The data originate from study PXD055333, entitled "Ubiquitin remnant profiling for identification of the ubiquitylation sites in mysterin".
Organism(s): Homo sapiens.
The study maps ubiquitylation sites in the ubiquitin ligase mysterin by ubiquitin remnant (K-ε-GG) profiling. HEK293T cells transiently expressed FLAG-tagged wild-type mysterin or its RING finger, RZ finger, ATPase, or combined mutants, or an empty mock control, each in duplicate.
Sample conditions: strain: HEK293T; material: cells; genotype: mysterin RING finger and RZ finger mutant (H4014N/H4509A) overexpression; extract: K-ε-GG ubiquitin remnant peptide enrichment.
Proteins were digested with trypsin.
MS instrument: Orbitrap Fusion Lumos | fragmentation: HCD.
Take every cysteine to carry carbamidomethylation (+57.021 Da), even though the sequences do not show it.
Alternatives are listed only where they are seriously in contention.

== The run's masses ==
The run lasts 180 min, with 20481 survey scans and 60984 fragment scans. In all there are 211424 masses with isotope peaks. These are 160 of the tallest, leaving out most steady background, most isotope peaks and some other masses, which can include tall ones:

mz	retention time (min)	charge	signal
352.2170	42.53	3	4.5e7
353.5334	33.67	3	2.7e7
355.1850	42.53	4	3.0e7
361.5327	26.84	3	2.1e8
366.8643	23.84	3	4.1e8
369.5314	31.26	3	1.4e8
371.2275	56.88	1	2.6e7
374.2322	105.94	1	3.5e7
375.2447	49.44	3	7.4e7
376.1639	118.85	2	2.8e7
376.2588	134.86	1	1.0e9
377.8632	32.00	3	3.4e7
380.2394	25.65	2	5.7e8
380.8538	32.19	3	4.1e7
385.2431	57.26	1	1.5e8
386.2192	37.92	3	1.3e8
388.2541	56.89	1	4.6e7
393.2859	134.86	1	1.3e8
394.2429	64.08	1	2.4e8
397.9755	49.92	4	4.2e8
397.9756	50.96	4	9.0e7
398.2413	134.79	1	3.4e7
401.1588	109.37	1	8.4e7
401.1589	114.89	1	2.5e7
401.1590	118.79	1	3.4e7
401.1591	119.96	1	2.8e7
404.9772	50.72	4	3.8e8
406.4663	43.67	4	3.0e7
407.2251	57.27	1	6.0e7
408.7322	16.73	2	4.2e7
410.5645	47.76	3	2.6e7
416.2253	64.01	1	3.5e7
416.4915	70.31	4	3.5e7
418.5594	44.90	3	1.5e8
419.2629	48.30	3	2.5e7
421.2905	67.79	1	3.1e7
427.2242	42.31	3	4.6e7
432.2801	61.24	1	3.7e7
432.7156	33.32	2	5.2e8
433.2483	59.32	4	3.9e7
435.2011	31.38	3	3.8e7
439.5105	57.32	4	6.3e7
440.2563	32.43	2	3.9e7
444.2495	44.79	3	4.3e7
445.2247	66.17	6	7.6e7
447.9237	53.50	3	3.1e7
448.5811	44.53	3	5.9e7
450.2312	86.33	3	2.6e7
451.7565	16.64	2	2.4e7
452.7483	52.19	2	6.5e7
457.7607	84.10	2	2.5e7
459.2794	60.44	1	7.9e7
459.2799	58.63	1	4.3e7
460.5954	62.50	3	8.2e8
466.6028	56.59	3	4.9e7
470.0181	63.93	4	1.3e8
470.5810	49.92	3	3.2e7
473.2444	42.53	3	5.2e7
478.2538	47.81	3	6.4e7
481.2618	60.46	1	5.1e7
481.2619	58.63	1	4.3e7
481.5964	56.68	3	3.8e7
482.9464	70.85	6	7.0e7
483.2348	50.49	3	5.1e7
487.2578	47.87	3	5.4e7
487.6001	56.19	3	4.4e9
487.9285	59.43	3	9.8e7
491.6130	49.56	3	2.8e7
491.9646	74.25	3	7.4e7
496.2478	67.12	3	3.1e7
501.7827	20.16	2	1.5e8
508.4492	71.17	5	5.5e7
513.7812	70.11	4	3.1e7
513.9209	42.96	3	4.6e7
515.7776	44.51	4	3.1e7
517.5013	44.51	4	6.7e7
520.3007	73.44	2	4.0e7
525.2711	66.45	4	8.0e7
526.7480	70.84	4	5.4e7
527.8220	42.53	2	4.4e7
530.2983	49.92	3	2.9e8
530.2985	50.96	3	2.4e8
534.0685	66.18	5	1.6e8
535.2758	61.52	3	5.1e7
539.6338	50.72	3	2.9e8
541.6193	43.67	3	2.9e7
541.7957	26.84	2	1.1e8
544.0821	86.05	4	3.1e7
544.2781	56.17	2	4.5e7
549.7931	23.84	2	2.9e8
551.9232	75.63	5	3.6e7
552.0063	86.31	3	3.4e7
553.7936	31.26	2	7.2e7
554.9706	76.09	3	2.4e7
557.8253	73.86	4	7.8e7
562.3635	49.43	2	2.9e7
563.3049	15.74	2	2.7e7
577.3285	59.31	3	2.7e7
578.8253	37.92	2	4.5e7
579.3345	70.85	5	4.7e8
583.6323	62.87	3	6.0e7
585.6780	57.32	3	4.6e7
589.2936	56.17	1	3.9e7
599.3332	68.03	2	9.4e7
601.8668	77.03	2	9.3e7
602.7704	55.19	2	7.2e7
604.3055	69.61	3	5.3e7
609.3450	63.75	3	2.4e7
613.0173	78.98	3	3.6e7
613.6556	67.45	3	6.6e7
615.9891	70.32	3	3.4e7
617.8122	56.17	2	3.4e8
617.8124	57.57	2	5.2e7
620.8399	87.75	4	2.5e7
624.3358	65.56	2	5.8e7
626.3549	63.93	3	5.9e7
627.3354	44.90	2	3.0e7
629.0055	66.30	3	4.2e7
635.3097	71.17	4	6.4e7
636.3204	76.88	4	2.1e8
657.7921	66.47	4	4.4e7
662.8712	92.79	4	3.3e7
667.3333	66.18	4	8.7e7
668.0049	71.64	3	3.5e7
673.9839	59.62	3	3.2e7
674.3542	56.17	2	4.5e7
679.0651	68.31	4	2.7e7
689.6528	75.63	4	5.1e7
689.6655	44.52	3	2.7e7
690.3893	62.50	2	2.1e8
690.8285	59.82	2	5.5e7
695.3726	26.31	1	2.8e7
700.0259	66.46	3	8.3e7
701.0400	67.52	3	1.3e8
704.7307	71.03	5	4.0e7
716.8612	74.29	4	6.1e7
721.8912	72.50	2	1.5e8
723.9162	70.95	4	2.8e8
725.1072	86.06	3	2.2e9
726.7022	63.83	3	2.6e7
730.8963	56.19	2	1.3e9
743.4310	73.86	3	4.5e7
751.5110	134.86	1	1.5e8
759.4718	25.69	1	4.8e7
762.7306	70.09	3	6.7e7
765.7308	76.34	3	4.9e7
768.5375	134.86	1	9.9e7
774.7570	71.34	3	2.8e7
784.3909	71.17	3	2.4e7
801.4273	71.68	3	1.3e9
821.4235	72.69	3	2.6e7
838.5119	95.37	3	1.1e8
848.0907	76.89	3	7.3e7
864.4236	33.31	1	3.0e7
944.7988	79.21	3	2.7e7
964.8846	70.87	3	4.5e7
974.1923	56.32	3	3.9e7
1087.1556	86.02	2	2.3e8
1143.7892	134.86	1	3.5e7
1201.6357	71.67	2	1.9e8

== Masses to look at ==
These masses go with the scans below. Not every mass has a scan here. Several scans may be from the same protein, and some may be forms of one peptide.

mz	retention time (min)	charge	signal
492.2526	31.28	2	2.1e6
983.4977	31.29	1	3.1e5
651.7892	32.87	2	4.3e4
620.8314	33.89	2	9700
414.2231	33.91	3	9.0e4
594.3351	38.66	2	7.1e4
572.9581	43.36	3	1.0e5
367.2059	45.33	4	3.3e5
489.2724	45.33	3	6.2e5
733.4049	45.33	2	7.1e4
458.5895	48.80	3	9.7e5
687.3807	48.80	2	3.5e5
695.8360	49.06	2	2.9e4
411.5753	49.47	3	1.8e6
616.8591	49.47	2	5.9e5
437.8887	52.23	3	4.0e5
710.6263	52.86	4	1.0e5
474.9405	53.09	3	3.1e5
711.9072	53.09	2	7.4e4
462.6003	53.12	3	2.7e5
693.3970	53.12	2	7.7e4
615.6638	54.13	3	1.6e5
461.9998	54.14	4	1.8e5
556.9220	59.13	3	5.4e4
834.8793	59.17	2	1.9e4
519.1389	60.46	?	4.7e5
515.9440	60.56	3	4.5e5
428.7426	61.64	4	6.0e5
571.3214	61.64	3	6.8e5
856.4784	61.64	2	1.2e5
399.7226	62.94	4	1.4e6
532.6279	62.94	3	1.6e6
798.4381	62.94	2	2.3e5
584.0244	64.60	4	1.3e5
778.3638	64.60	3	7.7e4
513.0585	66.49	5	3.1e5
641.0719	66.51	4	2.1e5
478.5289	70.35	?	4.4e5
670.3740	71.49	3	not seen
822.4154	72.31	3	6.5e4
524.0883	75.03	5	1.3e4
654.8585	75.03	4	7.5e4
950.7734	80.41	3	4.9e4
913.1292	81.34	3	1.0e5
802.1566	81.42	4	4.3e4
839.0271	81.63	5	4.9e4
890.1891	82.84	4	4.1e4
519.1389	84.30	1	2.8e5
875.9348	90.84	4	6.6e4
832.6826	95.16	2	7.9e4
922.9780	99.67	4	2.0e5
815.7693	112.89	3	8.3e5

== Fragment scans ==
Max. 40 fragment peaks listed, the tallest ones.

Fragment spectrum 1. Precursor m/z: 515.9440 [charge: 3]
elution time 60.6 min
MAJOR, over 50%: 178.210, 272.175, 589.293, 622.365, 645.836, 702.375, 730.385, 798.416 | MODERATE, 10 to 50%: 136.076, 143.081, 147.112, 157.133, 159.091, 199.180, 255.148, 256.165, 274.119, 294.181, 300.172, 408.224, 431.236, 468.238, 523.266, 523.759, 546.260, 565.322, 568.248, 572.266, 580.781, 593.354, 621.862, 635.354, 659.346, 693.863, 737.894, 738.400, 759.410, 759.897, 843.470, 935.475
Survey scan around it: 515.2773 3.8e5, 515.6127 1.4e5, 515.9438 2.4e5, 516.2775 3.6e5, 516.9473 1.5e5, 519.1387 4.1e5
Likeliest peptide: AALLNQHYQVNFK
Estimated confidence: 99%
Lower-ranked matches: none
From: Bifunctional glutamate/proline--tRNA ligase (EPRS1, P07814)
Marked peaks: 147.112 y1 | 294.181 y2 | 408.224 y3 | 635.354 y5 | 798.416 y6 | 935.475 y7 | 468.238 y7^2+ | 589.293 y9^2+ | 645.836 y10^2+ | 702.375 y11^2+ | 737.894 y12^2+ | 143.081 b2 | 256.165 b3 | 523.759 y8-17^2+ | 580.781 y9-17^2+ | 693.863 y11-17^2+ | 136.076 imm. Y | 738.400 y12^2+ iso1

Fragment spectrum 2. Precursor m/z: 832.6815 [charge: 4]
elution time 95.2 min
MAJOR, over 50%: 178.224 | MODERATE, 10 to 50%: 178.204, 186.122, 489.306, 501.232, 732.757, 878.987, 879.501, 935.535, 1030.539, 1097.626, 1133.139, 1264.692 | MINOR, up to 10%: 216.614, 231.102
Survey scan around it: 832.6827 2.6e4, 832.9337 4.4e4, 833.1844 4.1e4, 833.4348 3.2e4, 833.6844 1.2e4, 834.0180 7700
Likeliest peptide: DATNVGDEGGFAPNILENK(gg)EGLELLKTAIGK
Estimated confidence: 35%
Lower-ranked matches: DATNVGDEGGFAPNILENKEGLELLK(gg)TAIGK (25%); something unlisted (40%)
These differ only in where the modification sits.
From: Alpha-enolase (ENO1, P06733), if the peptide is right
Marked peaks (first sequence): 489.306 y5 | 878.987 y15^2+ | 935.535 y16^2+ | 1097.626 y19^2+ | 1133.139 y20^2+ | 501.232 b5 | 186.122 y2-18

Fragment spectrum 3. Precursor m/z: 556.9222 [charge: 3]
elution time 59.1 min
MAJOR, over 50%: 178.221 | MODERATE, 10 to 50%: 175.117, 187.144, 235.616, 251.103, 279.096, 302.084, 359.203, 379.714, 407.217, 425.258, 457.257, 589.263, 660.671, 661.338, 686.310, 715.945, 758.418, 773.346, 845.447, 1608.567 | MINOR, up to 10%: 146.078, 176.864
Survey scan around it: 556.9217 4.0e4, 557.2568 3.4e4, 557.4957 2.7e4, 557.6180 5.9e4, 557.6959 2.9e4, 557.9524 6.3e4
Likeliest peptide: YDLDFK(gg)SPDDPSR
Estimated confidence: 99%
Lower-ranked matches: none
From: Alpha-enolase (ENO1, P06733)
Marked peaks: 175.117 y1 | 359.203 y3 | 589.263 y5 | 686.310 y6 | 773.346 y7 | 279.096 b2 | 251.103 a2

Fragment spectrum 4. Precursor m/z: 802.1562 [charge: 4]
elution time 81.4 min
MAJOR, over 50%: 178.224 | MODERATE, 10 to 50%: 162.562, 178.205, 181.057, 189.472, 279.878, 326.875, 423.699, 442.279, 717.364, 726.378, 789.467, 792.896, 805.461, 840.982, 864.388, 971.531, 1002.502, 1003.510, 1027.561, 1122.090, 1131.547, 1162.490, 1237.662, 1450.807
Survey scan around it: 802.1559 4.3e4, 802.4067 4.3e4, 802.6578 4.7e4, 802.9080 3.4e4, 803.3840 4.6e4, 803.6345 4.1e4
Likeliest peptide: YGK(gg)DATNVGDEGGFAPNILENKEGLELLK
Estimated confidence: 60%
Lower-ranked matches: something unlisted (40%)
From: Alpha-enolase (ENO1, P06733), if the peptide is right
Marked peaks: 805.461 y14^2+ | 840.982 y15^2+ | 971.531 y18^2+ | 1122.090 y21^2+ | 864.388 b7 | 1027.561 y19-17^2+ | 423.699 b7-18^2+

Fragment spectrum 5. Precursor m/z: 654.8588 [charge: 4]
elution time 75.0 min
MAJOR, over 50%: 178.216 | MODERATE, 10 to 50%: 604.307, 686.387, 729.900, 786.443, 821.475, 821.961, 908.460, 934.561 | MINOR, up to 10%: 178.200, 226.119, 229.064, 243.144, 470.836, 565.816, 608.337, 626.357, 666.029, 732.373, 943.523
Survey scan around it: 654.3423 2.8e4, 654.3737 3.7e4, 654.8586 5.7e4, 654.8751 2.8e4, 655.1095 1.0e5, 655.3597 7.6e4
Likeliest peptide: NKFDVQK(gg)ALSGVLEQDRVQSLK
Estimated confidence: 90%
Lower-ranked matches: none
From: HBS1-like protein (HBS1L, Q9Y450)
Marked peaks: 608.337 y10^2+ | 686.387 y12^2+ | 729.900 y13^2+ | 786.443 y14^2+ | 821.961 y15^2+ | 243.144 b2 | 604.307 b5 | 732.373 b6 | 226.119 b2-17

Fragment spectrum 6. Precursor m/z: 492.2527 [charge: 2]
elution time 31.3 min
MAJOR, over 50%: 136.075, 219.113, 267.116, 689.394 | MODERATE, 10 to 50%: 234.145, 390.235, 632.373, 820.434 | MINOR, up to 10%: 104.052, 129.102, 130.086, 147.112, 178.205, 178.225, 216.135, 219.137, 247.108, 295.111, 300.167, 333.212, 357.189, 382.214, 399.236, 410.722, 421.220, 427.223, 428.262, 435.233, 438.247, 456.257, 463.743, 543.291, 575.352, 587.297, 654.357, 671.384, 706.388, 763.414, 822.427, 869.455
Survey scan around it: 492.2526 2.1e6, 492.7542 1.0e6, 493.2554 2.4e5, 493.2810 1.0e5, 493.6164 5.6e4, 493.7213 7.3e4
Likeliest peptide: YMGK(gg)GVSK
Estimated confidence: 99%
Lower-ranked matches: none
From: Alpha-enolase (ENO1, P06733)
Marked peaks: 147.112 y1 | 234.145 y2 | 333.212 y3 | 390.235 y4 | 632.373 y5 | 689.394 y6 | 820.434 y7 | 410.722 y7^2+ | 295.111 b2 | 129.102 y1-18 | 130.086 y1-17 | 216.135 y2-18 | 671.384 y6-18 | 267.116 a2 | 300.167 internal GK(gg) | 357.189 internal GK(gg)G | 399.236 internal K(gg)GV | 456.257 internal GK(gg)GV | 104.052 imm. M | 136.075 imm. Y

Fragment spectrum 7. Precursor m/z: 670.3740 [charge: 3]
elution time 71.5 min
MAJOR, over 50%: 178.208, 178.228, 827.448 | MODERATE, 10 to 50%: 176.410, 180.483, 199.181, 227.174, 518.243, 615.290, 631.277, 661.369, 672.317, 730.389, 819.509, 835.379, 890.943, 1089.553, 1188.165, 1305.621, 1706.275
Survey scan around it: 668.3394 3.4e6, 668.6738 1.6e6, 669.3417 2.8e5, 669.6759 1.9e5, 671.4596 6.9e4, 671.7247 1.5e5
Likeliest peptide: LLQPPK(gg)GVLLYGPPGCGK as its M+1 isotope
Estimated confidence: 90%
Lower-ranked matches: none
From: Outer mitochondrial transmembrane helix translocase (ATAD1, Q8NBU5)
Marked peaks: 518.243 y5 | 615.290 y6 | 672.317 y7 | 835.379 y8 | 730.389 y13^2+ | 827.448 y15^2+ | 227.174 b2 | 199.181 a2

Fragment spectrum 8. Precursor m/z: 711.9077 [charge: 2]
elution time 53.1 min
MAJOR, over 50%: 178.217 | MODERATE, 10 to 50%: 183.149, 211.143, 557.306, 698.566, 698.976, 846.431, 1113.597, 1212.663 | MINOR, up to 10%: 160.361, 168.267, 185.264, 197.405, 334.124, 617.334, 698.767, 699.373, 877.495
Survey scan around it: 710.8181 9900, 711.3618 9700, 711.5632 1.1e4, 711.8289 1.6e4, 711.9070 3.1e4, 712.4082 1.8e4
Likeliest peptide: LPVPAVK(gg)DTVNR
Estimated confidence: 90%
Lower-ranked matches: none
From: Carnitine O-palmitoyltransferase 1, liver isoform (CPT1A, P50416)
Marked peaks: 846.431 y6 | 1113.597 y9 | 557.306 y9^2+ | 1212.663 y10 | 211.143 b2 | 183.149 a2

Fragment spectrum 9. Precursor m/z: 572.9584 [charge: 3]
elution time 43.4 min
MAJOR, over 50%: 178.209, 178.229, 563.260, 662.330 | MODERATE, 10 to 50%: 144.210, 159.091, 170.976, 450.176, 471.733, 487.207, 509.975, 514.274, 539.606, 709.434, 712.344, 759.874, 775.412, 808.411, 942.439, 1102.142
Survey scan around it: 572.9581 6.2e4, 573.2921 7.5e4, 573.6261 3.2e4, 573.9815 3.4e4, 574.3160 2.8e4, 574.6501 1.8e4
Likeliest peptide: TPK(gg)DKEEIVICDR
Estimated confidence: 60%
Lower-ranked matches: TPKDK(gg)EEIVICDR (35%)
These differ only in where the modification sits.
From: Ubiquilin-4 (UBQLN4, Q9NRR5)
Marked peaks (first sequence): 450.176 y3 | 563.260 y4 | 662.330 y5 | 775.412 y6 | 759.874 y11^2+ | 808.411 y12^2+ | 942.439 b7 | 471.733 b7^2+

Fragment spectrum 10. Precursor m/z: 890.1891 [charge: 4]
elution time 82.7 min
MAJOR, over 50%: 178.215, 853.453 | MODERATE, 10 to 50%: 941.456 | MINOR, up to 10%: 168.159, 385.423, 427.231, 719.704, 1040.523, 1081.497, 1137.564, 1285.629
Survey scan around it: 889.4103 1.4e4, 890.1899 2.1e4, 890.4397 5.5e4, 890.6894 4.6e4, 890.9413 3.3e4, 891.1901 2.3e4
Likeliest peptide: SSPHASLGGFPVEK(gg)YMDVSGLASSSVPANEVPAR
Estimated confidence: 60%
Lower-ranked matches: something unlisted (40%)
From: Homeobox protein Hox-D13 (HOXD13, P35453), if the peptide is right
Marked peaks: 853.453 y8 | 427.231 y8^2+ | 941.456 b10 | 1137.564 b12

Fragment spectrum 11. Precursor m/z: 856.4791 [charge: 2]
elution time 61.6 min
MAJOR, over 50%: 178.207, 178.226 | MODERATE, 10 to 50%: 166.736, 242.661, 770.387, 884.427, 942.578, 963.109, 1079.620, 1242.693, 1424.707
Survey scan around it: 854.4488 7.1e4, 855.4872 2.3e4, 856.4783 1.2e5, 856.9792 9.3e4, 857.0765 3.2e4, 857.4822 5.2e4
Likeliest peptide: IGAEVYHNLK(gg)NVIK
Estimated confidence: 85%
Lower-ranked matches: something unlisted (15%)
From: Alpha-enolase (ENO1, P06733)
Marked peaks: 942.578 y7 | 1079.620 y8 | 1242.693 y9 | 770.387 b7 | 884.427 b8

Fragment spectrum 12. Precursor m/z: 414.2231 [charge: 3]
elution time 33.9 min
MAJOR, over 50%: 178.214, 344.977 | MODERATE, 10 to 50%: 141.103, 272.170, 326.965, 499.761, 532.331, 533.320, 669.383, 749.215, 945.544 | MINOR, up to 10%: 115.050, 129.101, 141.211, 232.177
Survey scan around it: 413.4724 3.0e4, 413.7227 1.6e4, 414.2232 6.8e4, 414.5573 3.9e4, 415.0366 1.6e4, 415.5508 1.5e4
Likeliest peptide: K(gg)NSQHFLPR
Estimated confidence: 99%
Lower-ranked matches: none
From: DNA replication complex GINS protein PSF1 (GINS1, Q14691)
Marked peaks: 272.170 y2 | 532.331 y4 | 669.383 y5 | 499.761 y8^2+

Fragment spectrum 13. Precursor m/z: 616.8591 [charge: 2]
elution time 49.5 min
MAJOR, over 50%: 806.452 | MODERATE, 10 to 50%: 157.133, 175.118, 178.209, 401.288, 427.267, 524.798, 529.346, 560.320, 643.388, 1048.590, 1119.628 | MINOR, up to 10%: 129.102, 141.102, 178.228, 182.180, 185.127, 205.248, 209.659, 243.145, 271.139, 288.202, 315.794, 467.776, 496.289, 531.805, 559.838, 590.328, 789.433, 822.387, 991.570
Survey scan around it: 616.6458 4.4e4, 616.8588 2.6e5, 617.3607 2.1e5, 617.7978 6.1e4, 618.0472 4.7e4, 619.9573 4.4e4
Likeliest peptide: LAK(gg)YNQLLR
Estimated confidence: 99%
Lower-ranked matches: none
From: Alpha-enolase (ENO1, P06733)
Marked peaks: 175.118 y1 | 288.202 y2 | 401.288 y3 | 529.346 y4 | 643.388 y5 | 806.452 y6 | 1048.590 y7 | 524.798 y7^2+ | 1119.628 y8 | 560.320 y8^2+ | 185.127 b2 | 427.267 b3 | 590.328 b4 | 789.433 y6-17 | 157.133 a2

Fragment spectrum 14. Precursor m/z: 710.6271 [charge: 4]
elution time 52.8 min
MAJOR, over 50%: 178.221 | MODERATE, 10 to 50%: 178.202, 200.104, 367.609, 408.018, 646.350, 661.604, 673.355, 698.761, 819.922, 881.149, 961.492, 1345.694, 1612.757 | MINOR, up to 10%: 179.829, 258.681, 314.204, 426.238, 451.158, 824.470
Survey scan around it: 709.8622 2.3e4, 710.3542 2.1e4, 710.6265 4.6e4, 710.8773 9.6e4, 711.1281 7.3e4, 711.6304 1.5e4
Likeliest peptide: AQYK(gg)SLIGVEYKPVSATGAEDKDKK
Estimated confidence: 55%
Lower-ranked matches: something unlisted (45%)
From: Bifunctional glutamate/proline--tRNA ligase (EPRS1, P07814), if the peptide is right
Marked peaks: 1345.694 y13 | 673.355 y13^2+ | 961.492 y18^2+ | 200.104 b2

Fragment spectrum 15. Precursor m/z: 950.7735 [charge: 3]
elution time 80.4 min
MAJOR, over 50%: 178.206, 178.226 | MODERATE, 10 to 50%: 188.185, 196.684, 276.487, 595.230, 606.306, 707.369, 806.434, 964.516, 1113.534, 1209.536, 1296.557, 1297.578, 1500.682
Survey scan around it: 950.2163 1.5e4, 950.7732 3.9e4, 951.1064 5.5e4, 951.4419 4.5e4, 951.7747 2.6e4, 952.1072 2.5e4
Likeliest peptide: HVDLLEVAQETDGFSGSDLK(gg)EMCR
Estimated confidence: 90%
Lower-ranked matches: none
From: Outer mitochondrial transmembrane helix translocase (ATAD1, Q8NBU5)
Marked peaks: 595.230 y4 | 1209.536 y9 | 1296.557 y10 | 1500.682 y12 | 707.369 b6 | 806.434 b7

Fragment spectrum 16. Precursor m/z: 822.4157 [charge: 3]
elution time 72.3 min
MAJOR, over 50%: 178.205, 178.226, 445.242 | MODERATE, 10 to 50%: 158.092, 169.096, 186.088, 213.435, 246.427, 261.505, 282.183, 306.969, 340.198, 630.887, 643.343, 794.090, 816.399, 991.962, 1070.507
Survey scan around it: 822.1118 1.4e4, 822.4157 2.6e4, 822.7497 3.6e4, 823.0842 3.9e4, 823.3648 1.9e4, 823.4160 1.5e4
Likeliest peptide: NAPALISEYSLHVPSDQPTPK(gg)S
Estimated confidence: 60%
Lower-ranked matches: something unlisted (40%)
From: Inositol 1,4,5-trisphosphate receptor-interacting protein (ITPRIP, Q8IWB1), if the peptide is right
Marked peaks: 445.242 y3 | 643.343 y5 | 1070.507 y9 | 186.088 b2 | 158.092 a2 | 816.399 parent-18^3+ | 282.183 internal PAL

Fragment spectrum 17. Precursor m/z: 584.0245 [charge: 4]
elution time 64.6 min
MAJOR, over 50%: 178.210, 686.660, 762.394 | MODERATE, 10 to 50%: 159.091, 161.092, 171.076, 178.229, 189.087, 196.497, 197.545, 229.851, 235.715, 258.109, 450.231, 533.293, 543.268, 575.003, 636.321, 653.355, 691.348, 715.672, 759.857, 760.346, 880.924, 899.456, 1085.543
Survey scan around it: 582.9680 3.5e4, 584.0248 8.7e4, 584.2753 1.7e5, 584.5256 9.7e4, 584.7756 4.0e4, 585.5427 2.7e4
Likeliest peptide: TSSPAEK(gg)SCSVWHAASGLMGR
Estimated confidence: 99%
Lower-ranked matches: none
From: Synaptosomal-associated protein 47 (SNAP47, Q5SQN1)
Marked peaks: 533.293 y5 | 691.348 y7 | 762.394 y8 | 899.456 y9 | 450.231 y9^2+ | 1085.543 y10 | 543.268 y10^2+ | 636.321 y12^2+ | 759.857 y14^2+ | 880.924 y15^2+ | 686.660 y18^3+ | 715.672 y19^3+ | 189.087 b2 | 171.076 b2-18 | 258.109 b3-18 | 161.092 a2 | 159.091 imm. W

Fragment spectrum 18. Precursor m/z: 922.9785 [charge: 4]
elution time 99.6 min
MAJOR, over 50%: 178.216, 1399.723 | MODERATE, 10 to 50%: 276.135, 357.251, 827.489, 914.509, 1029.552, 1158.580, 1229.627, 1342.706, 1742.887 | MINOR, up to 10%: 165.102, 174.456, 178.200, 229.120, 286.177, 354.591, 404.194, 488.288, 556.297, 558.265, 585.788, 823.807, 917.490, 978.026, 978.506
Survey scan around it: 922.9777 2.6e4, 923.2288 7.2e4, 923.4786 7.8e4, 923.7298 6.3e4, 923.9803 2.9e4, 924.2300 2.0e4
Likeliest peptide: unassigned

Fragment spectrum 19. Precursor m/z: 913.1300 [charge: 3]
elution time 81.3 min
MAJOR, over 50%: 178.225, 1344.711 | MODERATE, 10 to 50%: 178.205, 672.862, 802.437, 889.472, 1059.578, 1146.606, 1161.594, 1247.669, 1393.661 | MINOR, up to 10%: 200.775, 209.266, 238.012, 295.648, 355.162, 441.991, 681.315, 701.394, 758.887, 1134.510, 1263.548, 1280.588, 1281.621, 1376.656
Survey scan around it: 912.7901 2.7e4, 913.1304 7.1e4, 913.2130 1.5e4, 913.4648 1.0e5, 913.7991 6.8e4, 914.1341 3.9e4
Likeliest peptide: QAGFK(gg)ESDVGFIPTSGLSGENLITR
Estimated confidence: 90%
Lower-ranked matches: none
From: HBS1-like protein (HBS1L, Q9Y450)
Marked peaks: 802.437 y7 | 889.472 y8 | 1059.578 y10 | 1146.606 y11 | 1247.669 y12 | 1344.711 y13 | 672.862 y13^2+ | 1280.588 b11 | 1393.661 b12 | 1263.548 b11-17 | 1376.656 b12-17

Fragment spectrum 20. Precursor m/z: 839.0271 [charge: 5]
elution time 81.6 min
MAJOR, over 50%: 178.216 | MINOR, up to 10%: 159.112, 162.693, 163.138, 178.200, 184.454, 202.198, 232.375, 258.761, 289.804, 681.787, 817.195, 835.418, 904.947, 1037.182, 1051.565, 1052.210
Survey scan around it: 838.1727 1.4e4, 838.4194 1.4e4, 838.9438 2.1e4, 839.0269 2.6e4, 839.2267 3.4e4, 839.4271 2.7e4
Likeliest peptide: no peptide assigned

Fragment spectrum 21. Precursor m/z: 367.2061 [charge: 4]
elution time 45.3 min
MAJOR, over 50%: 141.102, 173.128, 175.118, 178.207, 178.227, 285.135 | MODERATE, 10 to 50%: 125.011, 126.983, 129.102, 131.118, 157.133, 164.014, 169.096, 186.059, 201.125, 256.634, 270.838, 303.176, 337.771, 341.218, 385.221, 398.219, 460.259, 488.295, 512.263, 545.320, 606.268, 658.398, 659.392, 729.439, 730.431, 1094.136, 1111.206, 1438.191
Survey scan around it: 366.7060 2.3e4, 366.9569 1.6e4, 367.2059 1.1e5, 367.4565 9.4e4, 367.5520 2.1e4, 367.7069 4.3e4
Likeliest peptide: FHINQPALK(gg)QR
Estimated confidence: 99%
Lower-ranked matches: none
From: Outer mitochondrial transmembrane helix translocase (ATAD1, Q8NBU5)
Marked peaks: 175.118 y1 | 303.176 y2 | 545.320 y3 | 658.398 y4 | 729.439 y5 | 285.135 b2 | 398.219 b3 | 512.263 b4 | 256.634 b4^2+

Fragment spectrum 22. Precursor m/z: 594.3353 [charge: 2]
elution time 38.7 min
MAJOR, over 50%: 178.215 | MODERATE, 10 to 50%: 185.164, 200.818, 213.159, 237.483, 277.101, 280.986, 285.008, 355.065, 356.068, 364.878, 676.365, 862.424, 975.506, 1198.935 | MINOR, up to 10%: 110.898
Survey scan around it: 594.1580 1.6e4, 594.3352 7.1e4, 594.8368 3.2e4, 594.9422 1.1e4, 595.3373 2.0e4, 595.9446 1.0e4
Likeliest peptide: VLLGETGK(gg)EK
Estimated confidence: 80%
Lower-ranked matches: VLLGETGKEK(gg) (10%)
These differ only in where the modification sits.
From: Small ribosomal subunit protein uS17 (RPS11, P62280)
Marked peaks (first sequence): 676.365 y5 | 862.424 y7 | 975.506 y8 | 213.159 b2 | 185.164 a2

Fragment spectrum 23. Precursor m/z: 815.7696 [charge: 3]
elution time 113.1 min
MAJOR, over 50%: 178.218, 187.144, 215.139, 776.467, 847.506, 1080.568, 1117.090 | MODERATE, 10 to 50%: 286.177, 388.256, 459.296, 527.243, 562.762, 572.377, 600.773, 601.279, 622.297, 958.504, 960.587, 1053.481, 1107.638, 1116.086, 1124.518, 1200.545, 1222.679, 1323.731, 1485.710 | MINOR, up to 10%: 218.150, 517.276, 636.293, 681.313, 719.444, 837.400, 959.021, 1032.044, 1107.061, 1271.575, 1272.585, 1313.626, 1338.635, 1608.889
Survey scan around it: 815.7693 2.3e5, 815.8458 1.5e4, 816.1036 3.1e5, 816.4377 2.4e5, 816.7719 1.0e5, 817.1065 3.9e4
Likeliest peptide: unassigned

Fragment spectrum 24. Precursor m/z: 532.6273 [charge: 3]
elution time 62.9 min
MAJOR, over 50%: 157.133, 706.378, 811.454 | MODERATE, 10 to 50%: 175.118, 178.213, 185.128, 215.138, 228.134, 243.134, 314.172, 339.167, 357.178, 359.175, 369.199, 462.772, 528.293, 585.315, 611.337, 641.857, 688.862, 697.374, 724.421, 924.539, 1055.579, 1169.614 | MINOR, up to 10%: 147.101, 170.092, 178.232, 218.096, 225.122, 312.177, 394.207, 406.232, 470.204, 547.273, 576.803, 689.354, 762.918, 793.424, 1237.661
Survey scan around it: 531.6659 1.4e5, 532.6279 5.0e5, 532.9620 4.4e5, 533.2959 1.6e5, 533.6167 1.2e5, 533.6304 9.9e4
Likeliest peptide: ALELNMLSLK(gg)GHR
Estimated confidence: 99%
Lower-ranked matches: none
From: Phosphoserine aminotransferase (PSAT1, Q9Y617)
Marked peaks: 175.118 y1 | 312.177 y2 | 369.199 y3 | 611.337 y4 | 724.421 y5 | 811.454 y6 | 406.232 y6^2+ | 924.539 y7 | 462.772 y7^2+ | 1055.579 y8 | 528.293 y8^2+ | 1169.614 y9 | 585.315 y9^2+ | 641.857 y10^2+ | 706.378 y11^2+ | 762.918 y12^2+ | 185.128 b2 | 314.172 b3 | 576.803 y9-17^2+ | 697.374 y11-18^2+ | 157.133 a2 | 215.138 internal LE-28 | 225.122 internal LE-18 | 228.134 internal LN | 243.134 internal LE | 339.167 internal ELN-18 | 357.178 internal ELN | 359.175 internal LNM

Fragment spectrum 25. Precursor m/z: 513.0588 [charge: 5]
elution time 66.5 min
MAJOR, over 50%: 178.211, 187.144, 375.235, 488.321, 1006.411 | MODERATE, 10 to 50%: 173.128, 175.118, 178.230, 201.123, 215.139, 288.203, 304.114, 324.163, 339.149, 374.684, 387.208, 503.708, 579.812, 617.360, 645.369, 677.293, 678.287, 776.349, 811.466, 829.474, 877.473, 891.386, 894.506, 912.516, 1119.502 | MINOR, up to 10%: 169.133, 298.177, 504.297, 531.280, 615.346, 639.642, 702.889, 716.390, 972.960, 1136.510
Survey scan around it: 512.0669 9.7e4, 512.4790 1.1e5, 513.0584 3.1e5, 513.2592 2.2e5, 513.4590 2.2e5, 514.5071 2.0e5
Likeliest peptide: FEREDVDDIK(gg)VHSPYEISIR
Estimated confidence: 99%
Lower-ranked matches: none
From: Synaptosomal-associated protein 47 (SNAP47, Q5SQN1)
Marked peaks: 175.118 y1 | 288.203 y2 | 375.235 y3 | 488.321 y4 | 617.360 y5 | 877.473 y7 | 677.293 b5 | 339.149 b5^2+ | 776.349 b6 | 891.386 b7 | 1006.411 b8 | 503.708 b8^2+ | 1119.502 b9 | 972.960 b15^2+ | 173.128 internal IS-28 | 201.123 internal IS

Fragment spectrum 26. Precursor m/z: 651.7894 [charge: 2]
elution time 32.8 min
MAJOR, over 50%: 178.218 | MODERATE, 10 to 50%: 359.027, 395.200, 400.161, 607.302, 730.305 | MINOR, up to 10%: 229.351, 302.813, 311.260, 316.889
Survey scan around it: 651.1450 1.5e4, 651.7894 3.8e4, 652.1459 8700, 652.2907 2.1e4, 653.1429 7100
Likeliest peptide: NSEK(gg)YGDGYR
Estimated confidence: 60%
Lower-ranked matches: something unlisted (40%)
From: DBIRD complex subunit ZNF326 (ZNF326, Q5BKZ1), if the peptide is right
Marked peaks: 395.200 y3 | 730.305 y6

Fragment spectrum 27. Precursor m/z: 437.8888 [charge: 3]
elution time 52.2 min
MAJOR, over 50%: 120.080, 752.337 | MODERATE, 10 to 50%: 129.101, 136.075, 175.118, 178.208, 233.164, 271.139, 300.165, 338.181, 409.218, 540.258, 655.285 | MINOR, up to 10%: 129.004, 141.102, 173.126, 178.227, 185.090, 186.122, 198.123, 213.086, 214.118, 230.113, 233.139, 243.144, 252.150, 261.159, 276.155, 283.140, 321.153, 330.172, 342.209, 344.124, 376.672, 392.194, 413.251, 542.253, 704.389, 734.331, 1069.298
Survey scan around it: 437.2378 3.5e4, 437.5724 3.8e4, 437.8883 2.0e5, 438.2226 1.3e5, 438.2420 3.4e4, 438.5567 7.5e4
Likeliest peptide: FIGK(gg)PDMAYR
Estimated confidence: 99%
Lower-ranked matches: none
From: Synaptosomal-associated protein 47 (SNAP47, Q5SQN1)
Marked peaks: 175.118 y1 | 338.181 y2 | 409.218 y3 | 540.258 y4 | 655.285 y5 | 752.337 y6 | 376.672 y6^2+ | 261.159 b2 | 321.153 y2-17 | 392.194 y3-17 | 734.331 y6-18 | 233.164 a2 | 185.090 internal PD-28 | 213.086 internal PD | 300.165 internal GK(gg) | 344.124 internal PDM | 413.251 internal IGK(gg) | 120.080 imm. F | 136.075 imm. Y

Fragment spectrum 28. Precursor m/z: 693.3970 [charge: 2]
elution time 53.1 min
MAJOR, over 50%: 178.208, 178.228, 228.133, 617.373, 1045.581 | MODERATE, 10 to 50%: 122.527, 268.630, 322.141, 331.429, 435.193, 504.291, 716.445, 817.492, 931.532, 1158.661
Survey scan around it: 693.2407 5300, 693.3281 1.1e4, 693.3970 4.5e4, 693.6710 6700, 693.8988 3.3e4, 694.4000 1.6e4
Likeliest peptide: LNLNNTVLSK(gg)R
Estimated confidence: 99%
Lower-ranked matches: none
From: Bifunctional glutamate/proline--tRNA ligase (EPRS1, P07814)
Marked peaks: 504.291 y3 | 617.373 y4 | 716.445 y5 | 817.492 y6 | 931.532 y7 | 1045.581 y8 | 1158.661 y9 | 228.133 b2

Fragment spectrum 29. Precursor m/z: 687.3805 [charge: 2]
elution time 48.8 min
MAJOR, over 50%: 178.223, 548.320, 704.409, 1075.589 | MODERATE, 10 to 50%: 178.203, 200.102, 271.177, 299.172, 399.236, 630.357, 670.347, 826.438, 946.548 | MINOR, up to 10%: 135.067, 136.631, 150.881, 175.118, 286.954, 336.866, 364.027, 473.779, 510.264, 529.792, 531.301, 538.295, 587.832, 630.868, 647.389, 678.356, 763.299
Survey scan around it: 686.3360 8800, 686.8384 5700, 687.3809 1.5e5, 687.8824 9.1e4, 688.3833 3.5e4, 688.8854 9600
Likeliest peptide: AGAVEK(gg)GVPLYR
Estimated confidence: 99%
Lower-ranked matches: none
From: Alpha-enolase (ENO1, P06733)
Marked peaks: 175.118 y1 | 548.320 y4 | 647.389 y5 | 704.409 y6 | 946.548 y7 | 473.779 y7^2+ | 1075.589 y8 | 538.295 y8^2+ | 587.832 y9^2+ | 200.102 b3 | 299.172 b4 | 670.347 b6 | 826.438 b8 | 531.301 y4-17 | 630.357 y5-17 | 529.792 y8-17^2+ | 271.177 a4 | 399.236 internal K(gg)GV

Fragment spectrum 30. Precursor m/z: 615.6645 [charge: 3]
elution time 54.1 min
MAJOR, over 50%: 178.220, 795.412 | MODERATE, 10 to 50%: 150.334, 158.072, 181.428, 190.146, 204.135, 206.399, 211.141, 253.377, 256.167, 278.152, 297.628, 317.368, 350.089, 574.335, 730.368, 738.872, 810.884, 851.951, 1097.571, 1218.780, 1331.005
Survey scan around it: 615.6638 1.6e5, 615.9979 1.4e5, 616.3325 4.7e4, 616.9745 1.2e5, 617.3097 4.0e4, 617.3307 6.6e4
Compared with scan 1, the neutral mass is about 299.16 Da heavier. The peaks in common include that scan's b3. Moved by the same mass, divided by the ion's charge: that scan's y6 to 1097.571 (y8 here), y9^2+ to 738.872 (y11^2+ here), y10^2+ to 795.412 (y12^2+ here), y11^2+ to 851.951 (y13^2+ here).
Likeliest peptide: AALLNQHYQVNFK(gg)GK
Estimated confidence: 85%
Lower-ranked matches: something unlisted (15%)
From: Bifunctional glutamate/proline--tRNA ligase (EPRS1, P07814)
Marked peaks: 204.135 y2 | 1097.571 y8 | 738.872 y11^2+ | 795.412 y12^2+ | 851.951 y13^2+ | 256.167 b3 | 730.368 y11-17^2+

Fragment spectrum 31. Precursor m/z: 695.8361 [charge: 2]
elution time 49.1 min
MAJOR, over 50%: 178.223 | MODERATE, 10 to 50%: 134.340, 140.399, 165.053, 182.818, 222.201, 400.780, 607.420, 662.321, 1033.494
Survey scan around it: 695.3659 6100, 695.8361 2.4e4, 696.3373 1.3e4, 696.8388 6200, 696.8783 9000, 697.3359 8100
Likeliest peptide: DK(gg)EEIVICDR
Estimated confidence: 60%
Lower-ranked matches: something unlisted (40%)
From: Ubiquilin-4 (UBQLN4, Q9NRR5), if the peptide is right
Marked peaks: 662.321 y5 | 1033.494 y8

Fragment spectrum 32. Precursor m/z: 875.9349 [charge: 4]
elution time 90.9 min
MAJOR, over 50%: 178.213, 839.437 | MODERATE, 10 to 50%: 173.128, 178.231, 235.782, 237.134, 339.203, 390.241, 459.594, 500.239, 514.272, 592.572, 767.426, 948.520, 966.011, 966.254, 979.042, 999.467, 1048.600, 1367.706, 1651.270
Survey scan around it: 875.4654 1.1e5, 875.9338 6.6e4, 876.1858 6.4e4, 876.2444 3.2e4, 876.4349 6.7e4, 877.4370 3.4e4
Likeliest peptide: LSSIK(gg)SQTIYEIIDNSQGFYVCPVEPQNR as its M+1 isotope
Estimated confidence: 60%
Lower-ranked matches: something unlisted (40%)
From: Phosphoserine aminotransferase (PSAT1, Q9Y617), if the peptide is right
Marked peaks: 514.272 y4 | 839.437 y7 | 999.467 y8 | 500.239 y8^2+ | 173.128 a2

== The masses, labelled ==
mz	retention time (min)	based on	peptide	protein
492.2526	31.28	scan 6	YMGK(gg)GVSK	ENO1
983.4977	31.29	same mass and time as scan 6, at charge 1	YMGK(gg)GVSK	ENO1
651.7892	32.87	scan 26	NSEK(gg)YGDGYR (uncertain)	ZNF326, if the peptide is right
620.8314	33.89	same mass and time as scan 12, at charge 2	K(gg)NSQHFLPR	GINS1
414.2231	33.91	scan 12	K(gg)NSQHFLPR	GINS1
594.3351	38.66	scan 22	VLLGETGK(gg)EK (site uncertain)	RPS11
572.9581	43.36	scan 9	TPK(gg)DKEEIVICDR (site uncertain)	UBQLN4
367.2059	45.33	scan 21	FHINQPALK(gg)QR	ATAD1
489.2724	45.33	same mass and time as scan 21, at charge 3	FHINQPALK(gg)QR	ATAD1
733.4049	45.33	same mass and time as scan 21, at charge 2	FHINQPALK(gg)QR	ATAD1
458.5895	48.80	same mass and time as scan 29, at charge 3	AGAVEK(gg)GVPLYR	ENO1
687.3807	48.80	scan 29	AGAVEK(gg)GVPLYR	ENO1
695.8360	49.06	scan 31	DK(gg)EEIVICDR (uncertain)	UBQLN4, if the peptide is right
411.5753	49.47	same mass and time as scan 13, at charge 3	LAK(gg)YNQLLR	ENO1
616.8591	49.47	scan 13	LAK(gg)YNQLLR	ENO1
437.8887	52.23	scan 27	FIGK(gg)PDMAYR	SNAP47
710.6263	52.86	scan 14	AQYK(gg)SLIGVEYKPVSATGAEDKDKK (uncertain)	EPRS1, if the peptide is right
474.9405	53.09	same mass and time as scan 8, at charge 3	LPVPAVK(gg)DTVNR	CPT1A
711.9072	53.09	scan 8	LPVPAVK(gg)DTVNR	CPT1A
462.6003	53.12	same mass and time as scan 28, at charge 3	LNLNNTVLSK(gg)R	EPRS1
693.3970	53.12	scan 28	LNLNNTVLSK(gg)R	EPRS1
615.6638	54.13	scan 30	AALLNQHYQVNFK(gg)GK	EPRS1
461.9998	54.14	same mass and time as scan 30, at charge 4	AALLNQHYQVNFK(gg)GK	EPRS1
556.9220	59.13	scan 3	YDLDFK(gg)SPDDPSR	ENO1
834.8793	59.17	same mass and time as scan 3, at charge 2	YDLDFK(gg)SPDDPSR	ENO1
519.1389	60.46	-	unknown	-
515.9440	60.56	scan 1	AALLNQHYQVNFK	EPRS1
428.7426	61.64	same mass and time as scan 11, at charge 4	IGAEVYHNLK(gg)NVIK	ENO1
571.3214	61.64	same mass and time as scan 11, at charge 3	IGAEVYHNLK(gg)NVIK	ENO1
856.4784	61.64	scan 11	IGAEVYHNLK(gg)NVIK	ENO1
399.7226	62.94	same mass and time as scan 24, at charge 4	ALELNMLSLK(gg)GHR	PSAT1
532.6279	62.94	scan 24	ALELNMLSLK(gg)GHR	PSAT1
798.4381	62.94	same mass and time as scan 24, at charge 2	ALELNMLSLK(gg)GHR	PSAT1
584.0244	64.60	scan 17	TSSPAEK(gg)SCSVWHAASGLMGR	SNAP47
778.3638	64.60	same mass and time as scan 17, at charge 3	TSSPAEK(gg)SCSVWHAASGLMGR	SNAP47
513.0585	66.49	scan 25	FEREDVDDIK(gg)VHSPYEISIR	SNAP47
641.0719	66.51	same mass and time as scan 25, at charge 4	FEREDVDDIK(gg)VHSPYEISIR	SNAP47
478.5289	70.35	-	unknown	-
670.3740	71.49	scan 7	LLQPPK(gg)GVLLYGPPGCGK as its M+1 isotope	ATAD1
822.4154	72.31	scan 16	NAPALISEYSLHVPSDQPTPK(gg)S (uncertain)	ITPRIP, if the peptide is right
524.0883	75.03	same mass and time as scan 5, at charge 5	NKFDVQK(gg)ALSGVLEQDRVQSLK	HBS1L
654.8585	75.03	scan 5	NKFDVQK(gg)ALSGVLEQDRVQSLK	HBS1L
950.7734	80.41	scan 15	HVDLLEVAQETDGFSGSDLK(gg)EMCR	ATAD1
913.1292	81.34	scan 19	QAGFK(gg)ESDVGFIPTSGLSGENLITR	HBS1L
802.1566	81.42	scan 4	YGK(gg)DATNVGDEGGFAPNILENKEGLELLK (uncertain)	ENO1, if the peptide is right
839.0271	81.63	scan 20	unknown	-
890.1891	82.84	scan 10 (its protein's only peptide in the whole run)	SSPHASLGGFPVEK(gg)YMDVSGLASSSVPANEVPAR (uncertain)	HOXD13, if the peptide is right (rests on one peptide)
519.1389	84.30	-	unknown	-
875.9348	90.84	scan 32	LSSIK(gg)SQTIYEIIDNSQGFYVCPVEPQNR as its M+1 isotope (uncertain)	PSAT1, if the peptide is right
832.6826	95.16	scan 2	DATNVGDEGGFAPNILENK(gg)EGLELLKTAIGK (only a guess)	ENO1, if the peptide is right
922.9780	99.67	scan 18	unknown	-
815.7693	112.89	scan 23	unknown	-

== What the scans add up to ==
- Scans 1, 28 and 30: 3 peptides of Bifunctional glutamate/proline--tRNA ligase (EPRS1, P07814). These scans cover residues 217-231 and 426-436 of its 1512 residues. Scan 14 may belong here too.
- Scans 3, 6, 11, 13 and 29: 5 peptides of Alpha-enolase (ENO1, P06733). These scans cover residues 57-64, 121-132, 184-197, 257-269 and 404-412 of its 434 residues. Scans 2 and 4 may belong here too.
- Scans 5 and 19: 2 peptides of HBS1-like protein (HBS1L, Q9Y450). These scans cover residues 108-129 and 431-455 of its 684 residues.
- Scans 7, 15 and 21: 3 peptides of Outer mitochondrial transmembrane helix translocase (ATAD1, Q8NBU5). These scans cover residues 122-139, 255-265 and 281-304 of its 361 residues.
- Scans 17, 25 and 27: 3 peptides of Synaptosomal-associated protein 47 (SNAP47, Q5SQN1). These scans cover residues 295-314, 317-326 and 361-381 of its 464 residues.